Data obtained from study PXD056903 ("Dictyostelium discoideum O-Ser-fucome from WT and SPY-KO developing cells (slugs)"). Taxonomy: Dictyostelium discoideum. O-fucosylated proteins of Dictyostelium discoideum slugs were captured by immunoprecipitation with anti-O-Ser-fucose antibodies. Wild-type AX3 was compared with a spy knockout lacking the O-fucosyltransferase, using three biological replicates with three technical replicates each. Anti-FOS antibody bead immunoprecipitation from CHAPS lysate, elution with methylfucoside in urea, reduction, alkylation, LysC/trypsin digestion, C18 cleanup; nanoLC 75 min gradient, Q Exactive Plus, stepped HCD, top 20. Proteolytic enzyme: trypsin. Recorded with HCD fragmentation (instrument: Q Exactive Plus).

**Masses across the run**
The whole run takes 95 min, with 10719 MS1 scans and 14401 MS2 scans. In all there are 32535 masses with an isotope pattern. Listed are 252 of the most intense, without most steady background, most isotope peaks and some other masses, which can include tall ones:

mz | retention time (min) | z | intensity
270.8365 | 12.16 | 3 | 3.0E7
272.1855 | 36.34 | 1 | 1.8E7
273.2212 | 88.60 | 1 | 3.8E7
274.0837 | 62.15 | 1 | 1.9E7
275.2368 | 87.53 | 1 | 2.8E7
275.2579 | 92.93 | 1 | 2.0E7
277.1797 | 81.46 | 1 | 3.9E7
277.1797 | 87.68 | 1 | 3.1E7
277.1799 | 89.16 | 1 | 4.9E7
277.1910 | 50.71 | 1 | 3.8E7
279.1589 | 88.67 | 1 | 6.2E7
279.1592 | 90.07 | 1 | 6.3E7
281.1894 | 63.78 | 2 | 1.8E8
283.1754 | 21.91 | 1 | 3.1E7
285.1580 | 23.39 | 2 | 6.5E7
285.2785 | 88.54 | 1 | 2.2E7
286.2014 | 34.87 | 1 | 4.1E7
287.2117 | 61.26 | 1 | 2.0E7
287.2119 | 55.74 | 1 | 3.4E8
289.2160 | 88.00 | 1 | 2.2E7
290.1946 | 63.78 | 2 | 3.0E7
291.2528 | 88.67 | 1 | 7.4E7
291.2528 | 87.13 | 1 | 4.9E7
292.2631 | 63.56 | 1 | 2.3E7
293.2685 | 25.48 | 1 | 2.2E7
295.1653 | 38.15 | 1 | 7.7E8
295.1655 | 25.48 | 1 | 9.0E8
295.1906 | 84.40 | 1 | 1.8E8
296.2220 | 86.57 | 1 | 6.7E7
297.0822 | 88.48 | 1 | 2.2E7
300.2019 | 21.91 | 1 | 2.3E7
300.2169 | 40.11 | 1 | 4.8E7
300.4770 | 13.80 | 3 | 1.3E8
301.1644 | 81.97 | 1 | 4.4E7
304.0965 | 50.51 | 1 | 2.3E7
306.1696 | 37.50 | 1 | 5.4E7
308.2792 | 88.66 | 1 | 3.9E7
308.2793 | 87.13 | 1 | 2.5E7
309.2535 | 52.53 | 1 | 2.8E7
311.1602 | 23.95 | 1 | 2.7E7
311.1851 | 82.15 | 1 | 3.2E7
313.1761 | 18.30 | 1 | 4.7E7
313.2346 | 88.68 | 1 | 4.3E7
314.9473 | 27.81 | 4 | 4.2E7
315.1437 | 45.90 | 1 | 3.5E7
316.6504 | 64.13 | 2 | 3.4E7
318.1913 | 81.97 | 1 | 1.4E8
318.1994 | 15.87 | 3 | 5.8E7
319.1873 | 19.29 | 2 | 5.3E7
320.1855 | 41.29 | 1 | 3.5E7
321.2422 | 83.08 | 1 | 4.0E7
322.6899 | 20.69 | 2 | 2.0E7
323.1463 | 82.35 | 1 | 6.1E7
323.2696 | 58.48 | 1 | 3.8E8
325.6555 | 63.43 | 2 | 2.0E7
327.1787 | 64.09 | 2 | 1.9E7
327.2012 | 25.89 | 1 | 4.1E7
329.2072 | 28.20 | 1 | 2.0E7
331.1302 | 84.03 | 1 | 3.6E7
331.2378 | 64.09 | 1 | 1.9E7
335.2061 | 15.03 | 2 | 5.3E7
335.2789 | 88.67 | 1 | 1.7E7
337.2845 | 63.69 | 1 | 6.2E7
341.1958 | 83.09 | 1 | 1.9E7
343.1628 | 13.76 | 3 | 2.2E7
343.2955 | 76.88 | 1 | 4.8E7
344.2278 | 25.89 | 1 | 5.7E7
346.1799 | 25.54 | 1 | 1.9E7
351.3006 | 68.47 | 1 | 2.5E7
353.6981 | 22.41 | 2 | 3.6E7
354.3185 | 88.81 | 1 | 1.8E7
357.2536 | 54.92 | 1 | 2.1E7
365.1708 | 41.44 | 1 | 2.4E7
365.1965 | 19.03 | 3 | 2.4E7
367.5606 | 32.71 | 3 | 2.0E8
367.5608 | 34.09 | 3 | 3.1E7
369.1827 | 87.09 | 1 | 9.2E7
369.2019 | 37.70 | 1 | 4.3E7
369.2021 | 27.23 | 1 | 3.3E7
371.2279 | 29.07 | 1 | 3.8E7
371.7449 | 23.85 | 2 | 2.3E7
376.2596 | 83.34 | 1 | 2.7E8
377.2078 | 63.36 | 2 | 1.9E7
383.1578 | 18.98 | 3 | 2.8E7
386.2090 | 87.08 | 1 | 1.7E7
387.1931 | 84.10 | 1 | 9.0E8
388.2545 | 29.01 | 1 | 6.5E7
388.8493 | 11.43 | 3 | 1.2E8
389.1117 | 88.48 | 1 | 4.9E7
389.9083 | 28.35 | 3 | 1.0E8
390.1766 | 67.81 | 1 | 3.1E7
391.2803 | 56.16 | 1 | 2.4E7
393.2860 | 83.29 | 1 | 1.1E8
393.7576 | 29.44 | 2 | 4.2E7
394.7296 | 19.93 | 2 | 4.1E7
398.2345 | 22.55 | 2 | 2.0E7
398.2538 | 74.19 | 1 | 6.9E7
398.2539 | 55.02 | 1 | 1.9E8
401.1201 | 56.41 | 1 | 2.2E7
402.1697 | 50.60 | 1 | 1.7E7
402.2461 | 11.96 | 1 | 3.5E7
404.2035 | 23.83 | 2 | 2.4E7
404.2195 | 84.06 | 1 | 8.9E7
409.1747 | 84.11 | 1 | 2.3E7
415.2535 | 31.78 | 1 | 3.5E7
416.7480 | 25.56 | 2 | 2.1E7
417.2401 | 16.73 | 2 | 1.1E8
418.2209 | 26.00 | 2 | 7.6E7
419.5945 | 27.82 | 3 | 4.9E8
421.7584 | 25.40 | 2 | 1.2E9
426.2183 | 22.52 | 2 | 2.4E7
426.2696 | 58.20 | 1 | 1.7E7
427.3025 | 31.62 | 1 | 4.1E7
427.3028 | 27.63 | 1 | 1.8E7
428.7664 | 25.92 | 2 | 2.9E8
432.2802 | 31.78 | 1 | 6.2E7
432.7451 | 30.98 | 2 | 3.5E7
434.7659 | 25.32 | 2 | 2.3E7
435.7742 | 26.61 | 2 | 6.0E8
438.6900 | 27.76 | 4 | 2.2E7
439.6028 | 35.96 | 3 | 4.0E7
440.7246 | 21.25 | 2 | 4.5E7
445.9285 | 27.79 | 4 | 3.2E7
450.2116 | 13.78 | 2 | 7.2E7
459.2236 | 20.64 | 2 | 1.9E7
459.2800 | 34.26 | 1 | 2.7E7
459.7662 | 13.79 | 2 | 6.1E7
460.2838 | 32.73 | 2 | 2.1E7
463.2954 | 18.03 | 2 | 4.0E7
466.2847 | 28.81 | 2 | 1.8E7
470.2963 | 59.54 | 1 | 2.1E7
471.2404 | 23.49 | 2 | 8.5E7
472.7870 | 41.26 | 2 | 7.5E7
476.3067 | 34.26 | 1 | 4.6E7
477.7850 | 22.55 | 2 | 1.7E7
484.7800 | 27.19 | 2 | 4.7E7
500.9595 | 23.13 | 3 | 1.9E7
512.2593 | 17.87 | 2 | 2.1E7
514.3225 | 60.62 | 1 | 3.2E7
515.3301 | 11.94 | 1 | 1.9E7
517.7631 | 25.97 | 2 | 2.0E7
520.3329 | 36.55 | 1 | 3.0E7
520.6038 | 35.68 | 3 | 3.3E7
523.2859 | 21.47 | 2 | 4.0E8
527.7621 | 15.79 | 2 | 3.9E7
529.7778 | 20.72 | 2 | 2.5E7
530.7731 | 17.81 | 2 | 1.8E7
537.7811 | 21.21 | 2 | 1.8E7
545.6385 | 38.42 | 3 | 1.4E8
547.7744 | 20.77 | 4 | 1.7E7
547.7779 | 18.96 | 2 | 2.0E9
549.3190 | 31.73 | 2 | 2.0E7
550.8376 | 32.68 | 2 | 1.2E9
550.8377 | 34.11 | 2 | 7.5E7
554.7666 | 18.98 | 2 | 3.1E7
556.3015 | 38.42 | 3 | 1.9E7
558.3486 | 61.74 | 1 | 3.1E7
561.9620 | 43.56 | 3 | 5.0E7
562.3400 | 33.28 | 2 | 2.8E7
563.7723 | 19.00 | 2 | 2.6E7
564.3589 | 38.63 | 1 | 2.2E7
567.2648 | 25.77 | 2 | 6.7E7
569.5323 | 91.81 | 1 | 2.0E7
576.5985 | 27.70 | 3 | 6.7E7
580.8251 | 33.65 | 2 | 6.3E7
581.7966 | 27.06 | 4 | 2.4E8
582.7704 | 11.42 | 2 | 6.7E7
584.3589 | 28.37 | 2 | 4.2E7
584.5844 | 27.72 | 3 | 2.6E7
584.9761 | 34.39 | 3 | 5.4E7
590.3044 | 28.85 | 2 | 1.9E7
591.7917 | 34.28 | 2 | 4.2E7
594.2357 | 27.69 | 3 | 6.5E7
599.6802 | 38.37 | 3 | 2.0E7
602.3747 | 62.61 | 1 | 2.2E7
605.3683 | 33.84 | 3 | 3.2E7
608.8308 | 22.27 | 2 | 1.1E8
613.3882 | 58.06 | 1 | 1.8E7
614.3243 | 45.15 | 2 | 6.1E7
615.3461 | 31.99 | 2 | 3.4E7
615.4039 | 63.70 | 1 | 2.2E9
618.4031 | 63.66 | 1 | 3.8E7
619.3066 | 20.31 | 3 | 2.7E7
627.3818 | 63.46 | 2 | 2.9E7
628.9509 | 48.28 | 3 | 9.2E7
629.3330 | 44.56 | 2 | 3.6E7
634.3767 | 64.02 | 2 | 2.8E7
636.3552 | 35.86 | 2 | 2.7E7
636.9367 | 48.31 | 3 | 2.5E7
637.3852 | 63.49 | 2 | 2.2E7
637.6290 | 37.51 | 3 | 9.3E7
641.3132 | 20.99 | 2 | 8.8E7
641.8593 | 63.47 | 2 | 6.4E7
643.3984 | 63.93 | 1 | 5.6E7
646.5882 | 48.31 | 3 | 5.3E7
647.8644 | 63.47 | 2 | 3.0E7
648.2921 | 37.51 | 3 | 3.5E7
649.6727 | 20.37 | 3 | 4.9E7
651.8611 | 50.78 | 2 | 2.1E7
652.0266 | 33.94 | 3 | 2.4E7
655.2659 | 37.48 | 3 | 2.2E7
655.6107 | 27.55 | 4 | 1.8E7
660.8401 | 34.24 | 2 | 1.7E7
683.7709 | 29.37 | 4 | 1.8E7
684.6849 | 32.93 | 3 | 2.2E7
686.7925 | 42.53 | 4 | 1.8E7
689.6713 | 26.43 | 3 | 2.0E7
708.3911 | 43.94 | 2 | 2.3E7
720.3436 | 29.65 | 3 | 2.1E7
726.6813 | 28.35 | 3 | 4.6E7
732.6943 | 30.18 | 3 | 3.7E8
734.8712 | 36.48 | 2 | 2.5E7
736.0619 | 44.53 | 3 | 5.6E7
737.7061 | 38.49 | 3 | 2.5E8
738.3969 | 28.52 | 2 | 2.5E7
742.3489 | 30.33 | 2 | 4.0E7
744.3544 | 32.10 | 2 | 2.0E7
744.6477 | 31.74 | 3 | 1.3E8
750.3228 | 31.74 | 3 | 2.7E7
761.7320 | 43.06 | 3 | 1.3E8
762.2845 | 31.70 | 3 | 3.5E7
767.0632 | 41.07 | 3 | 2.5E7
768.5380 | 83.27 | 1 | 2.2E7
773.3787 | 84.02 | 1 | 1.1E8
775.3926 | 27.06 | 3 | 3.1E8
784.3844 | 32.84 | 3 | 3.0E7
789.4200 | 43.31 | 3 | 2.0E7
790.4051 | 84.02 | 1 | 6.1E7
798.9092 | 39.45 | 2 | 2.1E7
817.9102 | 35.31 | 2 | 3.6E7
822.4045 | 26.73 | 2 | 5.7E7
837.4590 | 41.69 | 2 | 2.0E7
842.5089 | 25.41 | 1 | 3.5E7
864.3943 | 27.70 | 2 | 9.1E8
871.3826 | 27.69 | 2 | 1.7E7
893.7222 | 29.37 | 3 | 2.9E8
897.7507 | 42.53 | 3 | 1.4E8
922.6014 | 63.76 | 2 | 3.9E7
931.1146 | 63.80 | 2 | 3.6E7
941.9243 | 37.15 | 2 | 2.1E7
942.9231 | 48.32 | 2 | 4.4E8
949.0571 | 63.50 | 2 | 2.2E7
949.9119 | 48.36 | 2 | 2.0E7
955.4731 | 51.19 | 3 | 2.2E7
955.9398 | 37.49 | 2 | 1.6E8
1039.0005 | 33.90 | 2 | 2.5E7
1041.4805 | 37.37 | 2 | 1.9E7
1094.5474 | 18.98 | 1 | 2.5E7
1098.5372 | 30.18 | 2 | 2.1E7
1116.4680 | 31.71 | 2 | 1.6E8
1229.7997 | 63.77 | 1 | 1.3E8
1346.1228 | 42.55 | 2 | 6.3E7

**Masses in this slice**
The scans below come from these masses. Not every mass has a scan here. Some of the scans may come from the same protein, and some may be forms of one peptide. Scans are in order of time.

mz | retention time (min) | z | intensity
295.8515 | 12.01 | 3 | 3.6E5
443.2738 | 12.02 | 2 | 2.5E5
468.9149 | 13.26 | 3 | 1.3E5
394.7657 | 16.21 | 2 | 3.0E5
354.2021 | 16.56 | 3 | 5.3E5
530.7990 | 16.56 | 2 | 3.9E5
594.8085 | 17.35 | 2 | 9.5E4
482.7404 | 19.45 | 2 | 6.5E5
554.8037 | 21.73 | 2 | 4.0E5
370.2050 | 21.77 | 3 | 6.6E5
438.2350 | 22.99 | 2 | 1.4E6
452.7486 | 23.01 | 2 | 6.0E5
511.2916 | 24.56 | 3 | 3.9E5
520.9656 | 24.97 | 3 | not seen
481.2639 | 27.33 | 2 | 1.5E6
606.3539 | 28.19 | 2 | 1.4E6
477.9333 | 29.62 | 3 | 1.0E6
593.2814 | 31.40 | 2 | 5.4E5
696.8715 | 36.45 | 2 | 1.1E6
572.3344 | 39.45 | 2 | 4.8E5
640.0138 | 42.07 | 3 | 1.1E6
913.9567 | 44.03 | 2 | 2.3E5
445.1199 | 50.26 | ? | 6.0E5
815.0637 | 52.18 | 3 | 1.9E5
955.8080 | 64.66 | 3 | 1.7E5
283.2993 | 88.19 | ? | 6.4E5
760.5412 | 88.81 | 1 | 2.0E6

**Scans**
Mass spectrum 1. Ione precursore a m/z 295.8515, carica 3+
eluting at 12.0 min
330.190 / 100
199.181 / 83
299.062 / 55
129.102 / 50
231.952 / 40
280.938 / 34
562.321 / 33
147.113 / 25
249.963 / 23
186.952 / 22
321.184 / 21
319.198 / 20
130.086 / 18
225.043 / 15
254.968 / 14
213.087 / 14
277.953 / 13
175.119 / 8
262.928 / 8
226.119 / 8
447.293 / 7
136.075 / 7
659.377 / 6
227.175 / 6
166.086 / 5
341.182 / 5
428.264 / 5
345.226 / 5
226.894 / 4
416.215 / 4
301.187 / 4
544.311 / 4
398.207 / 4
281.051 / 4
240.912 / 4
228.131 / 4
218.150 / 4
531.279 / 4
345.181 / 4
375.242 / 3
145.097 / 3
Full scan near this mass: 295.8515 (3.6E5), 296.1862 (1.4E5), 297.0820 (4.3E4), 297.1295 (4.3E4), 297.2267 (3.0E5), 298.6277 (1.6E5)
Ion assignments:
m/z 147.113: y1 +K
m/z 218.150: y2 +A
m/z 319.198: y3 +T
m/z 447.293: y4 +K
m/z 562.321: y5 +D
m/z 659.377: y6 +P
m/z 330.190: y6(2+)
m/z 227.175: b2 +II
m/z 129.102: y1-18
m/z 130.086: y1-17
m/z 301.187: y3-18
m/z 544.311: y5-18
m/z 321.184: y6-18(2+)
m/z 199.181: a2
m/z 213.087: internal-PD
m/z 341.182: internal-PDK
m/z 416.215: internal-DKTA
Match: IIPDKTAK
Est. probability: 99%
Runners-up: -
From: Heat shock cognate 90 kDa protein (hspD, P54651)

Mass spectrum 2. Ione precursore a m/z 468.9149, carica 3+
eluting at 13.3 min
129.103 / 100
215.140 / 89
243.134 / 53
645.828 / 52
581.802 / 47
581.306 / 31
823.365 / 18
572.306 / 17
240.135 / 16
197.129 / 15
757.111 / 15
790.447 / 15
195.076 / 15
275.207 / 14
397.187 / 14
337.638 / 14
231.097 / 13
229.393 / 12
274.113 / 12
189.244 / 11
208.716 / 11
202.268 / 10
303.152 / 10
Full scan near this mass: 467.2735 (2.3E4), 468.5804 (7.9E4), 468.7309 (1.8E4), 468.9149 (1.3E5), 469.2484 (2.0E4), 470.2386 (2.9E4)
Ion assignments:
m/z 275.207: y2 +KK
m/z 581.306: y9(2+)
m/z 645.828: y10(2+) +E
m/z 243.134: b2 +IE
m/z 129.103: y1-18
m/z 572.306: y9-18(2+)
m/z 215.140: a2
m/z 581.802: y9(2+) isotope
Match: IEEIEEEKEKK with an M+1 precursor
Est. probability: 75%
Runners-up: other [25%]
From: Heat shock cognate 90 kDa protein (hspD, P54651), if the peptide is right

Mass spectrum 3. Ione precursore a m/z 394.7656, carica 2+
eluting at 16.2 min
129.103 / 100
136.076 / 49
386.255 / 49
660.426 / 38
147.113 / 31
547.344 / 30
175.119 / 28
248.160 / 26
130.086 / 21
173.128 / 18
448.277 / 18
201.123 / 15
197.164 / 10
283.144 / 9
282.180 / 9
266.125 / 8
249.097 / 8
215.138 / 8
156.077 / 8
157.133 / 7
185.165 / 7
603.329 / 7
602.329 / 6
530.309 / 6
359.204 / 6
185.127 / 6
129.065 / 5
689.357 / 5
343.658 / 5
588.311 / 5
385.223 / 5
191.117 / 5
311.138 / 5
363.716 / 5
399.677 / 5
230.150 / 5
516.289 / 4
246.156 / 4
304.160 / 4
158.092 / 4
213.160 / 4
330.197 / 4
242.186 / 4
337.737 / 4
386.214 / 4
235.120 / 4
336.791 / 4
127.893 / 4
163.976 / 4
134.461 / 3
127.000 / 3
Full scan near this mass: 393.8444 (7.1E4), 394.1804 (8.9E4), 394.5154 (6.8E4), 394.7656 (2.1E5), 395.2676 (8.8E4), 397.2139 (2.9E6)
Ion assignments:
m/z 147.113: y1 +K
m/z 248.160: y2 +T
m/z 448.277: y4 +SI
m/z 547.344: y5 +V
m/z 660.426: y6 +L
m/z 242.186: b2 +KL
m/z 129.103: y1-18
m/z 130.086: y1-17
m/z 230.150: y2-18
m/z 386.255: prec-17(2+)
Match: KLVSITK
Est. probability: 85%
Runners-up: other [15%]
From: Heat shock cognate 90 kDa protein (hspD, P54651)

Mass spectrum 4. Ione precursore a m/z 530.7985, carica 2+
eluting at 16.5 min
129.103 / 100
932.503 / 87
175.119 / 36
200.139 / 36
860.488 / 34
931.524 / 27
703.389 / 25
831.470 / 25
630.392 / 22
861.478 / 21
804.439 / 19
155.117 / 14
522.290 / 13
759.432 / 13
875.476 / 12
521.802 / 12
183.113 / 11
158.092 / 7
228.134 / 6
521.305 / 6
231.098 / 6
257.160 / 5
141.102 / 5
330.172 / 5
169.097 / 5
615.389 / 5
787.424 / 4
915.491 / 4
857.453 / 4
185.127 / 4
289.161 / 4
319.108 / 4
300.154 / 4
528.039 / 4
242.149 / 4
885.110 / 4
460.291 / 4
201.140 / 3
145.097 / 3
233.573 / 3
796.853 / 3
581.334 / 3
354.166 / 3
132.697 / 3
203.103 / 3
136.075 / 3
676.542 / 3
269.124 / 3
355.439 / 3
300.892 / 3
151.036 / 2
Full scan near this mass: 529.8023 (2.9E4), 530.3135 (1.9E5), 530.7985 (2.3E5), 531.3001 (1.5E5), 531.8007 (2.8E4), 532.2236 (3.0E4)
Ion assignments:
m/z 175.119: y1 +R
m/z 703.389: y6
m/z 804.439: y7 +T
m/z 875.476: y8 +A
m/z 932.503: y9 +G
m/z 257.160: b3 +KGA
m/z 787.424: b8
m/z 158.092: y1-17
m/z 857.453: y8-18
m/z 169.097: b2-17
m/z 521.802: prec-18(2+)
m/z 522.290: prec-17(2+)
m/z 319.108: internal-TGC(cam)
Match: KGATGC(cam)VLVR
Est. probability: 99%
Runners-up: -
From: Profilin-1 (proA, P26199)

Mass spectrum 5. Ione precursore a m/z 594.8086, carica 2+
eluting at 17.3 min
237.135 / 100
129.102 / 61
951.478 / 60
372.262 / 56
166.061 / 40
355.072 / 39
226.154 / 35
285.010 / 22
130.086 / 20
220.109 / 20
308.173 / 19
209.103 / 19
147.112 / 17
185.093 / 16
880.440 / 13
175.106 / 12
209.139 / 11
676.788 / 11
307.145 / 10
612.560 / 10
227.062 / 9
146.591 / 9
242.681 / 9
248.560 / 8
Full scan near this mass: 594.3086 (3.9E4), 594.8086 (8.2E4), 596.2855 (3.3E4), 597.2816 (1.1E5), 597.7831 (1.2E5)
Ion assignments:
m/z 147.112: y1 +K
m/z 880.440: y7
m/z 951.478: y8 +A
m/z 237.135: b2 +VH
m/z 308.173: b3 +A
m/z 129.102: y1-18
m/z 130.086: y1-17
m/z 209.139: a2
Match: VHAYIEEQAK with an M+1 precursor
Est. probability: 85%
Runners-up: other [15%]
From: Large ribosomal subunit protein bL21m (mrpl21, Q54IF0)

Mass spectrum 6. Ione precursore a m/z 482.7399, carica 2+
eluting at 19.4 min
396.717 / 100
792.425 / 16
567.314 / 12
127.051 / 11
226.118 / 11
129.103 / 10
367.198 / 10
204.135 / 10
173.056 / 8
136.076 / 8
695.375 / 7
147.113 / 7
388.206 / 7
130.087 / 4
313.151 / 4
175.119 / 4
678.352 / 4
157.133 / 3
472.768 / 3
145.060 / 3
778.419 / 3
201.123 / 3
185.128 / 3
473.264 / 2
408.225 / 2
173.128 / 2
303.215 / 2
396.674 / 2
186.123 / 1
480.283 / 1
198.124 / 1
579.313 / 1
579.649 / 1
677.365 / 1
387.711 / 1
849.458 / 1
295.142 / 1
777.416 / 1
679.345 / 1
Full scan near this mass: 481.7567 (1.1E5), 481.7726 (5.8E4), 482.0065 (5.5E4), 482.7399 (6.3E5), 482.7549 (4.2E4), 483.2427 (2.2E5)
Ion assignments:
m/z 147.113: y1 +K
m/z 204.135: y2 +G
m/z 367.198: y3 +Y
m/z 480.283: y4 +I
m/z 567.314: y5 +S
m/z 695.375: y6 +Q
m/z 792.425: y7 +P
m/z 396.717: y7(2+)
m/z 173.056: b2 +GD
m/z 129.103: y1-18
m/z 130.087: y1-17
m/z 186.123: y2-18
m/z 677.365: y6-18
m/z 678.352: y6-17
m/z 387.711: y7-18(2+)
m/z 388.206: y7-17(2+)
m/z 145.060: a2
m/z 173.128: internal-SI-28
m/z 198.124: internal-PQ-28
m/z 201.123: internal-SI
m/z 226.118: internal-PQ
m/z 295.142: internal-PQS-18
m/z 313.151: internal-PQS
m/z 136.076: Y immonium
Match: GDPQSIYGK
Est. probability: 99%
Runners-up: -
From: Profilin-1 (proA, P26199)

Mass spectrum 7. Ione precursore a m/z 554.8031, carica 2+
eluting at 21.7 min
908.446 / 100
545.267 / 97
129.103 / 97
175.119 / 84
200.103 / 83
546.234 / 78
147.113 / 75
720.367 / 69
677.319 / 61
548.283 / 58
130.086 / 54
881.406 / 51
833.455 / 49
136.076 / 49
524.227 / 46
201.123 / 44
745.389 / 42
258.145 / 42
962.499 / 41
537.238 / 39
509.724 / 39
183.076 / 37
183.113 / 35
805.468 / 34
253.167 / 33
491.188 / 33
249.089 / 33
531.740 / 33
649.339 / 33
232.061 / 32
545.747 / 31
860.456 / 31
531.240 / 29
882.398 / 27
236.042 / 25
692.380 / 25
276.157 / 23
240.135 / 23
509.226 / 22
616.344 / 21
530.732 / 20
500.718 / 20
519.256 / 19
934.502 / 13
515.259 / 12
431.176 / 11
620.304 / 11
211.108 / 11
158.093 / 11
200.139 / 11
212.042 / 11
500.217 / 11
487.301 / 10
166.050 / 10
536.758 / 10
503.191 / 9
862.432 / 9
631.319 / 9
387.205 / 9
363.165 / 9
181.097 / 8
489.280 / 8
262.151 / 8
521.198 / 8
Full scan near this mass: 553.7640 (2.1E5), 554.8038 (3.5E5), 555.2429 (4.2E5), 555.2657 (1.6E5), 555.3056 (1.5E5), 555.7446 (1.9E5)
Ion assignments:
m/z 147.113: y1 +K
m/z 276.157: y2 +E
m/z 548.283: b4
m/z 649.339: b5 +T
m/z 720.367: b6 +A
m/z 833.455: b7 +L
m/z 962.499: b8 +E
m/z 129.103: y1-18
m/z 130.086: y1-17
m/z 258.145: y2-18
m/z 253.167: b2-17
m/z 631.319: b5-18
m/z 692.380: a6
m/z 934.502: a8
m/z 136.076: Y immonium
Match: IRYDTALEK
Est. probability: 99%
Runners-up: -
From: BAR domain-containing protein (DDB_G0285851, Q54MM9)
Likely interfering peptide: AQYEEIAQR/2 at m/z 554.28, with y1 175.119, b2 200.103, b3 363.165, y4 487.301, y5 616.344, y6 745.389, y7 908.446

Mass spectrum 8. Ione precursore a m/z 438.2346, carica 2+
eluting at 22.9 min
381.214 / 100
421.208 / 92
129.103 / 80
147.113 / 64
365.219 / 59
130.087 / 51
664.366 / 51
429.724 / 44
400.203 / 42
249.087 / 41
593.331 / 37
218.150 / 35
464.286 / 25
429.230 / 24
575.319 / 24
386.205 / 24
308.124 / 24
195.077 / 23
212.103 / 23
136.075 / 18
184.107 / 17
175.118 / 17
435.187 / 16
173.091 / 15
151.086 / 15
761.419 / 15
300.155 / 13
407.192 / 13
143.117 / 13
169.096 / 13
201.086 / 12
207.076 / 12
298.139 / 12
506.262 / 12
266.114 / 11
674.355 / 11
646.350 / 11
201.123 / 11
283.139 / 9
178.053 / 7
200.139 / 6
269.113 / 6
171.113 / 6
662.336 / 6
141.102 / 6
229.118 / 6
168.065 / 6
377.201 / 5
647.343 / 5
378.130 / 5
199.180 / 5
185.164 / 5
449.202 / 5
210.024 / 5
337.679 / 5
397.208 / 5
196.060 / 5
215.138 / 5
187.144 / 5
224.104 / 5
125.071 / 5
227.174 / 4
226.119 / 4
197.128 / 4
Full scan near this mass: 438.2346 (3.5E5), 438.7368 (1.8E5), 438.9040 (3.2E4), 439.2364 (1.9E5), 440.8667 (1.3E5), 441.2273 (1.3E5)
Ion assignments:
m/z 147.113: y1 +K
m/z 218.150: y2 +A
m/z 365.219: y3 +F
m/z 464.286: y4 +V
m/z 593.331: y5 +E
m/z 664.366: y6 +A
m/z 761.419: y7 +P
m/z 381.214: y7(2+)
m/z 212.103: b2 +NP
m/z 283.139: b3 +A
m/z 129.103: y1-18
m/z 130.087: y1-17
m/z 200.139: y2-18
m/z 201.123: y2-17
m/z 575.319: y5-18
m/z 646.350: y6-18
m/z 647.343: y6-17
m/z 195.077: b2-17
m/z 266.114: b3-17
m/z 184.107: a2
m/z 429.230: prec-18(2+)
m/z 429.724: prec-17(2+)
m/z 141.102: internal-PA-28
m/z 169.096: internal-PA
m/z 173.091: internal-AE-28
m/z 201.086: internal-AE
m/z 229.118: internal-EV
m/z 298.139: internal-PAE
m/z 300.155: internal-AEV
m/z 397.208: internal-PAEV
Match: NPAEVFAK
Est. probability: 99%
Runners-up: -
From: Profilin-1 (proA, P26199)

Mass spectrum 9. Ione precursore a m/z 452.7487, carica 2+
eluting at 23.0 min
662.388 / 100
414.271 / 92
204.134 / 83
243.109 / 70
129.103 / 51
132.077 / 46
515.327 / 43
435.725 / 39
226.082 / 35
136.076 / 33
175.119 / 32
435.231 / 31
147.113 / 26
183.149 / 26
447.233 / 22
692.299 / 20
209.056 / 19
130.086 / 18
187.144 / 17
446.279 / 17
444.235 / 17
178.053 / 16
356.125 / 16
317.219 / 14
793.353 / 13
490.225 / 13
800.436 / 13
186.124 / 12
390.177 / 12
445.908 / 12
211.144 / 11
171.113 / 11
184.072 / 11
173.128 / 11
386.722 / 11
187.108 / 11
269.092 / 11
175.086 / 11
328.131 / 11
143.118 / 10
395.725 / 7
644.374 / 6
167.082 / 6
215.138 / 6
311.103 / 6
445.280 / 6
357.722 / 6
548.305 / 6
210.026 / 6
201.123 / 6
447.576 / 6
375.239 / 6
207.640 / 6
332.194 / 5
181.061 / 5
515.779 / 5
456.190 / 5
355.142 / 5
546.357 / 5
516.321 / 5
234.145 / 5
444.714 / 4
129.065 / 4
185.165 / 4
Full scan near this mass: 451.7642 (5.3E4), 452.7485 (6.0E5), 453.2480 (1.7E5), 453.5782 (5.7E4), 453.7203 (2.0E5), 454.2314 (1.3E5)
Ion assignments:
m/z 147.113: y1 +K
m/z 204.134: y2 +G
m/z 317.219: y3 +I
m/z 414.271: y4 +P
m/z 207.640: y4(2+)
m/z 662.388: y6 +FT
m/z 395.725: y7(2+) +Q
m/z 243.109: b2 +NQ
m/z 390.177: b3 +F
m/z 129.103: y1-18
m/z 130.086: y1-17
m/z 186.124: y2-18
m/z 187.108: y2-17
m/z 644.374: y6-18
m/z 386.722: y7-18(2+)
m/z 226.082: b2-17
m/z 444.235: prec-17(2+)
m/z 143.118: internal-IG-28
m/z 171.113: internal-IG
m/z 183.149: internal-PI-28
m/z 211.144: internal-PI
Match: NQFTPIGK
Est. probability: 99%
Runners-up: -
From: Large ribosomal subunit protein bL21m (mrpl21, Q54IF0)

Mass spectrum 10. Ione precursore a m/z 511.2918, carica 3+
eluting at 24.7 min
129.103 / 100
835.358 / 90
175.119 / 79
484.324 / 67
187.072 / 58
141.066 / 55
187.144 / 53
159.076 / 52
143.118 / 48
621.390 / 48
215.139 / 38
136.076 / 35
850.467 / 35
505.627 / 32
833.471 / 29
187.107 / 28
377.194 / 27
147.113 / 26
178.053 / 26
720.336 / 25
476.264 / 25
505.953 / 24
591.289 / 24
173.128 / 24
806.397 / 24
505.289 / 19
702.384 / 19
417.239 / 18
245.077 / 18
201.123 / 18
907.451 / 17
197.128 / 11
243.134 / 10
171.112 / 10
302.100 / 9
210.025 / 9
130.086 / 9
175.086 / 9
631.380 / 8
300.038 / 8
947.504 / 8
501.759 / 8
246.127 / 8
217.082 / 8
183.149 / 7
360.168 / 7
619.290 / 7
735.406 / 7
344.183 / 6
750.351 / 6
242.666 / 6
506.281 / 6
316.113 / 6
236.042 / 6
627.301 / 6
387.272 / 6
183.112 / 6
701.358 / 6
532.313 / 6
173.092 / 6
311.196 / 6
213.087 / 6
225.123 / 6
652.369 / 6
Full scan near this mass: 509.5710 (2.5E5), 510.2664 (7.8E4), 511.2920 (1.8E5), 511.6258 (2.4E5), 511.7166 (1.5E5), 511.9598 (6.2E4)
Ion assignments:
m/z 175.119: y1 +R
m/z 387.272: y3 +IV
m/z 484.324: y4 +P
m/z 242.666: y4(2+)
m/z 621.390: y5 +H
m/z 311.196: y5(2+)
m/z 833.471: y7 +PD
m/z 417.239: y7(2+)
m/z 947.504: y8 +N
m/z 702.384: y12(2+)
m/z 505.289: prec-18(3+)
m/z 344.183: internal-TLE
m/z 505.627: prec-18(3+) isotope
Match: KTLELNPDHPIVR
Est. probability: 99%
Runners-up: -
From: Heat shock cognate 90 kDa protein (hspD, P54651)

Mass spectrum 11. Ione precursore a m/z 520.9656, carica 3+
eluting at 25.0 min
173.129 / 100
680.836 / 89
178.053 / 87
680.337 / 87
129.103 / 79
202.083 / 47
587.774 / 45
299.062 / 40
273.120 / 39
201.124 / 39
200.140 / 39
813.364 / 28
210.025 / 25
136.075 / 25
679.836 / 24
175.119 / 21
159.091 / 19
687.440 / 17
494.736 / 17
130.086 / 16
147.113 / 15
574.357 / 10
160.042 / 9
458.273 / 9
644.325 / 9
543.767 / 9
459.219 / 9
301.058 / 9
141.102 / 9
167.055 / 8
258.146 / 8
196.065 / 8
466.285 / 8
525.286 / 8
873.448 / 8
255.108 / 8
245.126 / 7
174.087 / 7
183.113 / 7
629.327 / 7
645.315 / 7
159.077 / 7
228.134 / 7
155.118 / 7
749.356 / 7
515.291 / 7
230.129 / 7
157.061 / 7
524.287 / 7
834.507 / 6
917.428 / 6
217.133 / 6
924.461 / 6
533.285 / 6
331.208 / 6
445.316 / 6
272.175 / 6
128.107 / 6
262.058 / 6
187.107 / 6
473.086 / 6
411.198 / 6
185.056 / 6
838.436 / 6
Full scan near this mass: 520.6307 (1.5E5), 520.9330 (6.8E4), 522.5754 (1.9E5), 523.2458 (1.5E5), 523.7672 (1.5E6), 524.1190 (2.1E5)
Ion assignments:
m/z 147.113: y1 +K
m/z 445.316: y4 +GLK
m/z 574.357: y5 +E
m/z 687.440: y6 +I
m/z 834.507: y7 +F
m/z 466.285: y8(2+) +P
m/z 200.140: b2 +KA
m/z 629.327: b6
m/z 873.448: b8 +PF
m/z 129.103: y1-18
m/z 130.086: y1-17
m/z 183.113: b2-17
m/z 141.102: b3-18(2+)
m/z 524.287: b5-18
m/z 525.286: b5-18 isotope
Match: KAVENSPFIEGLKK with an M+1 precursor
Est. probability: 90%
Runners-up: -
From: Heat shock cognate 90 kDa protein (hspD, P54651)

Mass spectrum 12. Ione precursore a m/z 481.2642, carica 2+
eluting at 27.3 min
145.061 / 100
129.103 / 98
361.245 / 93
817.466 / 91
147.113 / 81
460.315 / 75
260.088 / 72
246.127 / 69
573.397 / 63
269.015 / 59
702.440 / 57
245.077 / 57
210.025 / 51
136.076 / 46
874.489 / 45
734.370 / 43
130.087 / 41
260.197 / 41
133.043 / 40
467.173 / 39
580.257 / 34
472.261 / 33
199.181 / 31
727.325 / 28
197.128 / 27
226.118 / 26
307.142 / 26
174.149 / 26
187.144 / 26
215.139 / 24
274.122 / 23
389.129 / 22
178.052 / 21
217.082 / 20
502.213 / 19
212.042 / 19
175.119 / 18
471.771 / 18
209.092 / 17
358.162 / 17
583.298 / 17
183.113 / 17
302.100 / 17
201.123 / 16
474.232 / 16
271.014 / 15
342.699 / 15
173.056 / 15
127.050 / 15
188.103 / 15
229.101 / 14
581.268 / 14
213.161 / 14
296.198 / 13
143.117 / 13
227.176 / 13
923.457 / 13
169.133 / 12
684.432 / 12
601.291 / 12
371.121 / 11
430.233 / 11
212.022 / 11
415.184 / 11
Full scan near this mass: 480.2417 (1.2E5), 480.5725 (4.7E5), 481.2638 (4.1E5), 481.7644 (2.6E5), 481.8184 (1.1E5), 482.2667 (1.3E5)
Ion assignments:
m/z 147.113: y1 +K
m/z 260.197: y2 +L
m/z 361.245: y3 +T
m/z 460.315: y4 +V
m/z 573.397: y5 +L
m/z 702.440: y6 +E
m/z 817.466: y7 +D
m/z 874.489: y8 +G
m/z 145.061: b2 +SG
m/z 260.088: b3 +D
m/z 389.129: b4 +E
m/z 502.213: b5 +L
m/z 129.103: y1-18
m/z 130.087: y1-17
m/z 684.432: y6-18
m/z 127.050: b2-18
m/z 371.121: b4-18
m/z 472.261: prec-18(2+)
m/z 173.056: internal-GD
m/z 183.113: internal-VT-18
m/z 187.144: internal-TL-28
m/z 197.128: internal-TL-18
m/z 201.123: internal-VT
m/z 213.161: internal-LV
m/z 215.139: internal-TL
m/z 217.082: internal-DE-28
m/z 245.077: internal-DE
m/z 302.100: internal-GDE
m/z 358.162: internal-DEL
m/z 415.184: internal-GDEL
Match: SGDELVTLK
Est. probability: 99%
Runners-up: -
From: Heat shock cognate 90 kDa protein (hspD, P54651)

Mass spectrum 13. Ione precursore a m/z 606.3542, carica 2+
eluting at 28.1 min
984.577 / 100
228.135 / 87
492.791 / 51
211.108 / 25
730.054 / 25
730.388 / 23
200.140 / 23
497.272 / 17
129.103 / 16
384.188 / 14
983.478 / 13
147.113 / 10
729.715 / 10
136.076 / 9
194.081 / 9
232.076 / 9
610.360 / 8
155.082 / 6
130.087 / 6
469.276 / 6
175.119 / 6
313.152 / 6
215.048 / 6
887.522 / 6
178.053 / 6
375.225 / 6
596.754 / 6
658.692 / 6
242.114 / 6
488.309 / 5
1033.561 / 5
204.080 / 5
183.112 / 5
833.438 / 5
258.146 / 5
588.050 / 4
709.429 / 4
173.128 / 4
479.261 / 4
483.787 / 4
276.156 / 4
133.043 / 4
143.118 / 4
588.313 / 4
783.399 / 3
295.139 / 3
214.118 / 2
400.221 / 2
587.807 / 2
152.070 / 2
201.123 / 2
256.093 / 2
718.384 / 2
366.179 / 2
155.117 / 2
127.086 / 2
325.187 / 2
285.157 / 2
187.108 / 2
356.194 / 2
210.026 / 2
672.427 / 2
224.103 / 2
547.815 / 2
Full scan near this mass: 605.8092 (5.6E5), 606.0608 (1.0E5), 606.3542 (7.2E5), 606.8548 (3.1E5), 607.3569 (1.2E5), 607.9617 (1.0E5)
Ion assignments:
m/z 147.113: y1 +K
m/z 276.156: y2 +E
m/z 375.225: y3 +V
m/z 488.309: y4 +I
m/z 672.427: y6 +AL
m/z 887.522: y9 +GSA
m/z 984.577: y10 +P
m/z 492.791: y10(2+)
m/z 228.135: b2 +VQ
m/z 325.187: b3 +P
m/z 129.103: y1-18
m/z 130.087: y1-17
m/z 258.146: y2-18
m/z 483.787: y10-18(2+)
m/z 547.815: y11-18(2+)
m/z 211.108: b2-17
m/z 200.140: a2
m/z 127.086: internal-PG-28
m/z 155.082: internal-PG
m/z 224.103: internal-PGS-18
m/z 242.114: internal-PGS
m/z 313.152: internal-PGSA
m/z 384.188: internal-PGSAA
m/z 497.272: internal-PGSAAL
Match: VQPGSAALIVEK
Est. probability: 99%
Runners-up: -
From: Profilin-1 (proA, P26199)

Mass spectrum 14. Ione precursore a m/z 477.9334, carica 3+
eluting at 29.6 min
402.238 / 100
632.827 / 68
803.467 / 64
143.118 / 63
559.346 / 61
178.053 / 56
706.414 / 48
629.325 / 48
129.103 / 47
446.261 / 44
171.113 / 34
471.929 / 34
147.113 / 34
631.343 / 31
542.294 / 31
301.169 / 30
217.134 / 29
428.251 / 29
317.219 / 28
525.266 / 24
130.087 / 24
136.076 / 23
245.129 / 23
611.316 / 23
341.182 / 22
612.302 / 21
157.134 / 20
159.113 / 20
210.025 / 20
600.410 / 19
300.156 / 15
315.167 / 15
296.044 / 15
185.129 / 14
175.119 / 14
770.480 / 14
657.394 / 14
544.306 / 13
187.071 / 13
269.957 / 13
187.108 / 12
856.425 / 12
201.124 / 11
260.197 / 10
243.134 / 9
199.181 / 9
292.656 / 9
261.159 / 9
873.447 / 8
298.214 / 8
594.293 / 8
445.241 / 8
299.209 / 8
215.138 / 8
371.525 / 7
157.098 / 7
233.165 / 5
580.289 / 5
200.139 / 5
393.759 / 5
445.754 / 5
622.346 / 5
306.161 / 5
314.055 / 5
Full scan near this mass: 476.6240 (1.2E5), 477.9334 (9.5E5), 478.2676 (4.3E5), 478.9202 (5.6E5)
Ion assignments:
m/z 147.113: y1 +K
m/z 260.197: y2 +L
m/z 317.219: y3 +G
m/z 159.113: y3(2+)
m/z 446.261: y4 +E
m/z 559.346: y5 +I
m/z 706.414: y6 +F
m/z 803.467: y7 +P
m/z 402.238: y7(2+)
m/z 445.754: y8(2+) +S
m/z 200.139: b2 +KA
m/z 299.209: b3 +V
m/z 428.251: b4 +E
m/z 542.294: b5 +N
m/z 629.325: b6 +S
m/z 315.167: b6(2+)
m/z 873.447: b8 +PF
m/z 129.103: y1-18
m/z 130.087: y1-17
m/z 525.266: b5-17
m/z 611.316: b6-18
m/z 612.302: b6-17
m/z 306.161: b6-18(2+)
m/z 856.425: b8-17
m/z 471.929: prec-18(3+)
m/z 143.118: internal-AV-28
m/z 171.113: internal-AV
m/z 187.071: internal-EG
m/z 215.138: internal-IE-28
m/z 217.134: internal-PF-28
m/z 233.165: internal-FI-28
m/z 243.134: internal-IE
m/z 245.129: internal-PF
m/z 261.159: internal-FI
m/z 300.156: internal-AVE
Match: KAVENSPFIEGLK
Est. probability: 99%
Runners-up: -
From: Heat shock cognate 90 kDa protein (hspD, P54651)

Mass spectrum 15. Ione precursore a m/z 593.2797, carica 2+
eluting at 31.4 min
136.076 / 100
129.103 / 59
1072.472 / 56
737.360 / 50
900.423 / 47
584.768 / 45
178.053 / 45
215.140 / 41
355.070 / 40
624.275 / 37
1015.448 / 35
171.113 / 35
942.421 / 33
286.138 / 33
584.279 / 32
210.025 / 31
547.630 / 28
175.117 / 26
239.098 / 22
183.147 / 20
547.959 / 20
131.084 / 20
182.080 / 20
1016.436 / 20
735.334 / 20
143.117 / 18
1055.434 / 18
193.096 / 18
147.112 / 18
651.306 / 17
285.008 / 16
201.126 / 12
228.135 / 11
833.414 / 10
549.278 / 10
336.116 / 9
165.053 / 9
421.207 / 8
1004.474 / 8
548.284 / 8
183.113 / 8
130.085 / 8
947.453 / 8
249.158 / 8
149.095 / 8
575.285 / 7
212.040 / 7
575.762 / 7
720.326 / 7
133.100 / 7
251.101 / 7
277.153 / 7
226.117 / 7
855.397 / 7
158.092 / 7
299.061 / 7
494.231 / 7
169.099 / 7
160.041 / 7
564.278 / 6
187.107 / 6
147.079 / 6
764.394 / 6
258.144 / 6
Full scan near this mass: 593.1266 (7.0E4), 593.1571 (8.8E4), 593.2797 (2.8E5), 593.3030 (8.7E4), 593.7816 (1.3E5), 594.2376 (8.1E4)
Ion assignments:
m/z 182.080: y1 +Y
m/z 239.098: y2 +G
m/z 624.275: y5 +RDN
m/z 737.360: y6 +L
m/z 900.423: y7 +Y
m/z 1015.448: y8 +D
m/z 1072.472: y9 +G
m/z 171.113: b2 +LG
m/z 286.138: b3 +D
m/z 833.414: b7
m/z 947.453: b8 +N
m/z 1004.474: b9 +G
m/z 336.116: y3-17
m/z 720.326: y6-17
m/z 1055.434: y9-17
m/z 494.231: b9-17(2+)
m/z 143.117: a2
m/z 258.144: a3
m/z 584.279: prec-18(2+)
m/z 584.768: prec-17(2+)
m/z 249.158: internal-YL-28
m/z 277.153: internal-YL
m/z 548.284: internal-DYLR
m/z 136.076: Y immonium
Match: LGDYLRDNGY
Est. probability: 99%
Runners-up: -
From: Profilin-1 (proA, P26199)

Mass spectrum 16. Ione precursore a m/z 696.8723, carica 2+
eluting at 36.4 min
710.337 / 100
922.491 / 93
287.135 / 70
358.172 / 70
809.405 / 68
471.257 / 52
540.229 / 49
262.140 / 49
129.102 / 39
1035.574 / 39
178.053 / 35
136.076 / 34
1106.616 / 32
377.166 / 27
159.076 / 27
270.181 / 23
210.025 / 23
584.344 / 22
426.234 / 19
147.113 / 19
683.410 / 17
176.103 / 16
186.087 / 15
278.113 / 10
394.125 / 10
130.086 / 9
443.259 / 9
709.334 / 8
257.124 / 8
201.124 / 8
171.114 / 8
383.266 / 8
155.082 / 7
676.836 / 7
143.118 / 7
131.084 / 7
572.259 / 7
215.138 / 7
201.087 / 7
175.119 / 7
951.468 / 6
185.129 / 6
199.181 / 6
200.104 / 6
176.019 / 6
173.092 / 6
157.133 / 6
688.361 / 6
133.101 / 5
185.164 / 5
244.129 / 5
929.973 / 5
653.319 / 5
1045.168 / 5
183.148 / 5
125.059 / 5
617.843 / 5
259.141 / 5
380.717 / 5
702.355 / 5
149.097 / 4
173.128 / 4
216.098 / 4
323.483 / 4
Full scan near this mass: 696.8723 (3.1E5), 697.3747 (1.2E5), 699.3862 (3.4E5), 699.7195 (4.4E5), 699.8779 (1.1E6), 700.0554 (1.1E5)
Ion assignments:
m/z 147.113: y1 +K
m/z 262.140: y2 +D
m/z 377.166: y3 +D
m/z 540.229: y4 +Y
m/z 653.319: y5 +I
m/z 710.337: y6 +G
m/z 809.405: y7 +V
m/z 922.491: y8 +I
m/z 1035.574: y9 +I
m/z 1106.616: y10 +A
m/z 617.843: y11(2+) +Q
m/z 159.076: b2 +TG
m/z 287.135: b3 +Q
m/z 358.172: b4 +A
m/z 471.257: b5 +I
m/z 584.344: b6 +I
m/z 683.410: b7 +V
m/z 129.102: y1-18
m/z 130.086: y1-17
m/z 244.129: y2-18
m/z 131.084: a2
m/z 259.141: a3
m/z 443.259: a5
m/z 688.361: prec-17(2+)
m/z 143.118: internal-GI-28
m/z 157.133: internal-AI-28
m/z 171.114: internal-GI
m/z 185.129: internal-AI
m/z 186.087: internal-GQ
m/z 200.104: internal-QA
m/z 257.124: internal-GQA
m/z 270.181: internal-IVG
m/z 383.266: internal-IIVG
m/z 394.125: internal-YDD
m/z 136.076: Y immonium
Match: TGQAIIVGIYDDK
Est. probability: 99%
Runners-up: -
From: Profilin-1 (proA, P26199)

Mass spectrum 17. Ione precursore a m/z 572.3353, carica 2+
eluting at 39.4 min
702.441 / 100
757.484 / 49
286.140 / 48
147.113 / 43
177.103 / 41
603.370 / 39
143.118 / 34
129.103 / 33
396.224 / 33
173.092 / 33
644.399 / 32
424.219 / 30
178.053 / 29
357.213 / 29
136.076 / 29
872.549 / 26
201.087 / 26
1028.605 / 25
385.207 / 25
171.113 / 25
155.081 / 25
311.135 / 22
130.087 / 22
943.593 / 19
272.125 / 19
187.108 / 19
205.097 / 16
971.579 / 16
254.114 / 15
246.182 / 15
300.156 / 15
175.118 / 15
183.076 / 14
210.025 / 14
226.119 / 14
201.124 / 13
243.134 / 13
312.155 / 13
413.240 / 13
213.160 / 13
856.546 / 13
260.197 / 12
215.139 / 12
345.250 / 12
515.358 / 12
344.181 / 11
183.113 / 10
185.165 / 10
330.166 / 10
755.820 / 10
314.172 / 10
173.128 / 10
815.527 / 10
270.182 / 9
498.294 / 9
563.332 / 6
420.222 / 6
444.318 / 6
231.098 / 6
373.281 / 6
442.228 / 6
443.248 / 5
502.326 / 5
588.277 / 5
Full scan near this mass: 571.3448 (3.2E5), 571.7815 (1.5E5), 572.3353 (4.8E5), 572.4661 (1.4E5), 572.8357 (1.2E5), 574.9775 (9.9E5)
Ion assignments:
m/z 147.113: y1 +K
m/z 260.197: y2 +I
m/z 373.281: y3 +L
m/z 502.326: y4 +E
m/z 603.370: y5 +T
m/z 702.441: y6 +V
m/z 815.527: y7 +I
m/z 872.549: y8 +G
m/z 943.593: y9 +A
m/z 201.087: b2 +EA
m/z 272.125: b3 +A
m/z 442.228: b5 +GI
m/z 129.103: y1-18
m/z 130.087: y1-17
m/z 183.076: b2-18
m/z 254.114: b3-18
m/z 311.135: b4-18
m/z 424.219: b5-18
m/z 173.092: a2
m/z 563.332: prec-18(2+)
m/z 270.182: internal-GIV
m/z 312.155: internal-VTE-18
m/z 330.166: internal-VTE
m/z 344.181: internal-TEL
m/z 443.248: internal-IVTE
Match: EAAGIVTELIK
Est. probability: 99%
Runners-up: -
From: RuvB-like helicase (rvb1, Q54C28)
Likely interfering peptide: IGDVLEAVVVK/2 at m/z 571.34, with b2 171.113, y2 246.182, b3 286.140, y3 345.250, b4 385.207, y4 444.318, b5 498.294, y5 515.358, y6 644.399, y7 757.484, y8 856.546, y9 971.579, y10 1028.605

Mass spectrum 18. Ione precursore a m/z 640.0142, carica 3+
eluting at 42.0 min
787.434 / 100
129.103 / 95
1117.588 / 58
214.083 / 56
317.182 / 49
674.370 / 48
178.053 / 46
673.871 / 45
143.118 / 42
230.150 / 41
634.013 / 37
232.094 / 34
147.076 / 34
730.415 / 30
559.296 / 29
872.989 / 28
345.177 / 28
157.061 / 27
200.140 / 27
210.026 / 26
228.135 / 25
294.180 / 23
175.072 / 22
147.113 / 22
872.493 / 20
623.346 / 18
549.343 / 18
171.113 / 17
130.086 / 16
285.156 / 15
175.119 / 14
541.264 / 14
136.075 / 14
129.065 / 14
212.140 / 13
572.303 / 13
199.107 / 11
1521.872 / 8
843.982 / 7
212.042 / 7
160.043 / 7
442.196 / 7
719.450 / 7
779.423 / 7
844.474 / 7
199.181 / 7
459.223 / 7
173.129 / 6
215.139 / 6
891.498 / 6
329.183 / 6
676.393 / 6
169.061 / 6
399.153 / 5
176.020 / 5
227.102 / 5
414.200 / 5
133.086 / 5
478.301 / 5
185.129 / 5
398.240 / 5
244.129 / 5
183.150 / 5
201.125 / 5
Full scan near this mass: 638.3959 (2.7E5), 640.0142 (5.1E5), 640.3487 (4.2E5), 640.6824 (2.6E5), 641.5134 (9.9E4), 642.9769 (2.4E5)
Ion assignments:
m/z 147.113: y1 +K
m/z 294.180: y2 +F
m/z 478.301: y4 +AL
m/z 549.343: y5 +A
m/z 719.450: y7 +GI
m/z 891.498: y9 +GD
m/z 1117.588: y11 +PE
m/z 559.296: y11(2+)
m/z 623.346: y12(2+) +K
m/z 673.871: y13(2+) +T
m/z 730.415: y14(2+) +I
m/z 787.434: y15(2+) +N
m/z 843.982: y16(2+) +I
m/z 872.493: y17(2+) +G
m/z 175.072: b2 +SS
m/z 232.094: b3 +G
m/z 345.177: b4 +I
m/z 459.223: b5 +N
m/z 572.303: b6 +I
m/z 129.103: y1-18
m/z 130.086: y1-17
m/z 157.061: b2-18
m/z 214.083: b3-18
m/z 442.196: b5-17
m/z 147.076: a2
m/z 317.182: a4
m/z 634.013: prec-18(3+)
m/z 143.118: internal-GI-28
m/z 171.113: internal-GI
m/z 185.129: internal-IA
m/z 199.107: internal-PE-28
m/z 200.140: internal-IN-28
m/z 212.140: internal-TK-18
m/z 215.139: internal-IT
m/z 227.102: internal-PE
m/z 228.135: internal-IN
m/z 230.150: internal-TK
m/z 285.156: internal-GIN
m/z 329.183: internal-NIT
m/z 398.240: internal-GINI
m/z 399.153: internal-PEGD
m/z 674.370: y13(2+) isotope
m/z 872.989: y17(2+) isotope
Match: SSGINITKPEGDGIAALFK
Est. probability: 99%
Runners-up: -
From: Profilin-1 (proA, P26199)

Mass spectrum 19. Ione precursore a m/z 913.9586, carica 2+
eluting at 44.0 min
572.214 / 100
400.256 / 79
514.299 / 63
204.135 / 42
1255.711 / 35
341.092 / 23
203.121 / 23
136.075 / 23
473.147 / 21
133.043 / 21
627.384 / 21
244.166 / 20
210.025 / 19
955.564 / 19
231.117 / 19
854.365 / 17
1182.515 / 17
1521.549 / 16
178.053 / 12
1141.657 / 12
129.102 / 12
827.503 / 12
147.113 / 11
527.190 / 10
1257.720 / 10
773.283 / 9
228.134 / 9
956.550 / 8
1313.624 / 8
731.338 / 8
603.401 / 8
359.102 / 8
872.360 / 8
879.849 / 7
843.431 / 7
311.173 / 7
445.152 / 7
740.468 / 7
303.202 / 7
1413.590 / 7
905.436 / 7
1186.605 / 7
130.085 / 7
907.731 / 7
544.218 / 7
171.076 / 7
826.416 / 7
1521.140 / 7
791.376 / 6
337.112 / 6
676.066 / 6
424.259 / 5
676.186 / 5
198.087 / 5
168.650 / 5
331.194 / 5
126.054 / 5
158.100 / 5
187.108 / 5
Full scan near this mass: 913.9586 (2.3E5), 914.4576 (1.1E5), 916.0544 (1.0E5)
Ion assignments:
m/z 147.113: y1 +K
m/z 204.135: y2 +G
m/z 303.202: y3 +V
m/z 400.256: y4 +P
m/z 514.299: y5 +N
m/z 627.384: y6 +I
m/z 740.468: y7 +L
m/z 827.503: y8 +S
m/z 955.564: y9 +Q
m/z 1141.657: y11 +SV
m/z 1255.711: y12 +N
m/z 359.102: b3 +(pyro)-QSC(cam)
m/z 473.147: b4 +N
m/z 572.214: b5 +V
m/z 773.283: b7 +NS
m/z 872.360: b8 +V
m/z 1313.624: b12
m/z 129.102: y1-18
m/z 130.085: y1-17
m/z 187.108: y2-17
m/z 341.092: b3-18
m/z 1182.515: b11-18
m/z 171.076: a2
m/z 445.152: a4
m/z 544.218: a5
m/z 905.436: prec-17(2+)
m/z 228.134: internal-VQ
m/z 311.173: internal-NPV
m/z 424.259: internal-INPV
m/z 133.043: C(cam) immonium
Match: (pyro)-QSC(cam)NVNSVQSLINPVGK
Est. probability: 99%
Runners-up: -
From: BAR domain-containing protein (DDB_G0285851, Q54MM9)

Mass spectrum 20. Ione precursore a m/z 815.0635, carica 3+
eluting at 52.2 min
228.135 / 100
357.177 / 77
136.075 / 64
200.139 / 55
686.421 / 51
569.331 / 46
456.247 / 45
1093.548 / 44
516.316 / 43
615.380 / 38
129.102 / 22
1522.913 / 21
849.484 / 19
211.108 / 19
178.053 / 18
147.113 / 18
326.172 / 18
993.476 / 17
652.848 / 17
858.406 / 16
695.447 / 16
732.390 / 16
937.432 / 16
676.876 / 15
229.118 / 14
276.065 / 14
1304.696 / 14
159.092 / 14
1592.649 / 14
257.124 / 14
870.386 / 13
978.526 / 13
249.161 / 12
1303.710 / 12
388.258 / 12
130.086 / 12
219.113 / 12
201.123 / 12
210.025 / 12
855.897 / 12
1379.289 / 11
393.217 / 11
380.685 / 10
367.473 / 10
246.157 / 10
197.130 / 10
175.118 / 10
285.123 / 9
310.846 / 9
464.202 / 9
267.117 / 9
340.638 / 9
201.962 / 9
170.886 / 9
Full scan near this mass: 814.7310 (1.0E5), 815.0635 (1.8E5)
Ion assignments:
m/z 147.113: y1 +K
m/z 388.258: y3 +QL
m/z 516.316: y4 +Q
m/z 615.380: y5 +V
m/z 686.421: y6 +A
m/z 849.484: y7 +Y
m/z 978.526: y8 +E
m/z 1093.548: y9 +D
m/z 1303.710: y11 +PI
m/z 993.476: y16(2+)
m/z 228.135: b2 +NL
m/z 357.177: b3 +E
m/z 456.247: b4 +V
m/z 569.331: b5 +I
m/z 732.390: b6 +Y
m/z 129.102: y1-18
m/z 130.086: y1-17
m/z 211.108: b2-17
m/z 200.139: a2
m/z 201.123: internal-EV-28
m/z 229.118: internal-EV
m/z 257.124: internal-QQ
m/z 276.065: internal-C(cam)D
m/z 326.172: internal-DPI
m/z 136.075: Y immonium
Match: NLEVIYMC(cam)DPIDEYAVQQLK with an M+2 precursor
Est. probability: 99%
Runners-up: -
From: Heat shock cognate 90 kDa protein (hspD, P54651)

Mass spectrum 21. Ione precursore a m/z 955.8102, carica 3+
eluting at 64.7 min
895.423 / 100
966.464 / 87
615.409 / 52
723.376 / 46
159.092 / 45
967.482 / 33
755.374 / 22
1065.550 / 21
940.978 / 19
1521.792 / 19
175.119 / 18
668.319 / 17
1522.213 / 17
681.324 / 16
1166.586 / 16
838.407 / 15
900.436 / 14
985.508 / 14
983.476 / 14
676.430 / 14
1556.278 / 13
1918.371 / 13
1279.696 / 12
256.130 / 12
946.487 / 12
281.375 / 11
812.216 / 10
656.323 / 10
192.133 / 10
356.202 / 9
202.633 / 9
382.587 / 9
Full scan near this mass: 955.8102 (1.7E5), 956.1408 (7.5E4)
Ion assignments: no ion series assigned
Match: unidentified

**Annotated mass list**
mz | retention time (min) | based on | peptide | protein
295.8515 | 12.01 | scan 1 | IIPDKTAK | hspD
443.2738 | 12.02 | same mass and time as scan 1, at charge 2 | IIPDKTAK | hspD
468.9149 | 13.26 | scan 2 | IEEIEEEKEKK with an M+1 precursor (uncertain) | hspD, if the peptide is right
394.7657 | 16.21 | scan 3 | KLVSITK | hspD
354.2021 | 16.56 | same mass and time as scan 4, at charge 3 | KGATGC(cam)VLVR | proA
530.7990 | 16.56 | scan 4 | KGATGC(cam)VLVR | proA
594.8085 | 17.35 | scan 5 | VHAYIEEQAK with an M+1 precursor | mrpl21
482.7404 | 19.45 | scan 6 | GDPQSIYGK | proA
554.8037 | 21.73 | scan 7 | IRYDTALEK | BAR domain-containing protein (Q54MM9)
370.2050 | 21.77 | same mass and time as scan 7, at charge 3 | IRYDTALEK | BAR domain-containing protein (Q54MM9)
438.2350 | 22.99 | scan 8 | NPAEVFAK | proA
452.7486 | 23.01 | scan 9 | NQFTPIGK | mrpl21
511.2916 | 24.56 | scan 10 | KTLELNPDHPIVR | hspD
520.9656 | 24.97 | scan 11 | KAVENSPFIEGLKK with an M+1 precursor | hspD
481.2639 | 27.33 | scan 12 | SGDELVTLK | hspD
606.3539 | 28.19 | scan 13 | VQPGSAALIVEK | proA
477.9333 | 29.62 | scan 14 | KAVENSPFIEGLK | hspD
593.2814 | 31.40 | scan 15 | LGDYLRDNGY | proA
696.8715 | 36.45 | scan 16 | TGQAIIVGIYDDK | proA
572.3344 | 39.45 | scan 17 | EAAGIVTELIK | rvb1
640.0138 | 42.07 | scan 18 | SSGINITKPEGDGIAALFK | proA
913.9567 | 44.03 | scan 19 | (pyro)-QSC(cam)NVNSVQSLINPVGK | BAR domain-containing protein (Q54MM9)
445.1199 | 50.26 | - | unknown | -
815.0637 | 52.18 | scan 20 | NLEVIYMC(cam)DPIDEYAVQQLK with an M+2 precursor | hspD
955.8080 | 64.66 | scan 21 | unknown | -
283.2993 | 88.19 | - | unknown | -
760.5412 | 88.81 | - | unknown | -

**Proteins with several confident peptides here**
- Scans 1, 3, 10, 11, 12, 14 and 20: 7 peptides of Heat shock cognate 90 kDa protein (hspD, P54651). These scans cover residues 69-76, 438-446, 468-481, 483-502, 508-514 and 600-612 of its 700 residues. Scan 2 may belong here too.
- Scans 4, 6, 8, 13, 15, 16 and 18: 7 peptides of Profilin-1 (proA, P26199). These scans cover residues 33-59 and 73-126 of its 126 residues.
- Scans 5 and 9: 2 peptides of Large ribosomal subunit protein bL21m (mrpl21, Q54IF0). These scans cover residues 52-59 and 119-128 of its 172 residues.
- Scans 7 and 19: 2 peptides of BAR domain-containing protein (DDB_G0285851, Q54MM9). These scans cover residues 105-121 and 142-150 of its 235 residues.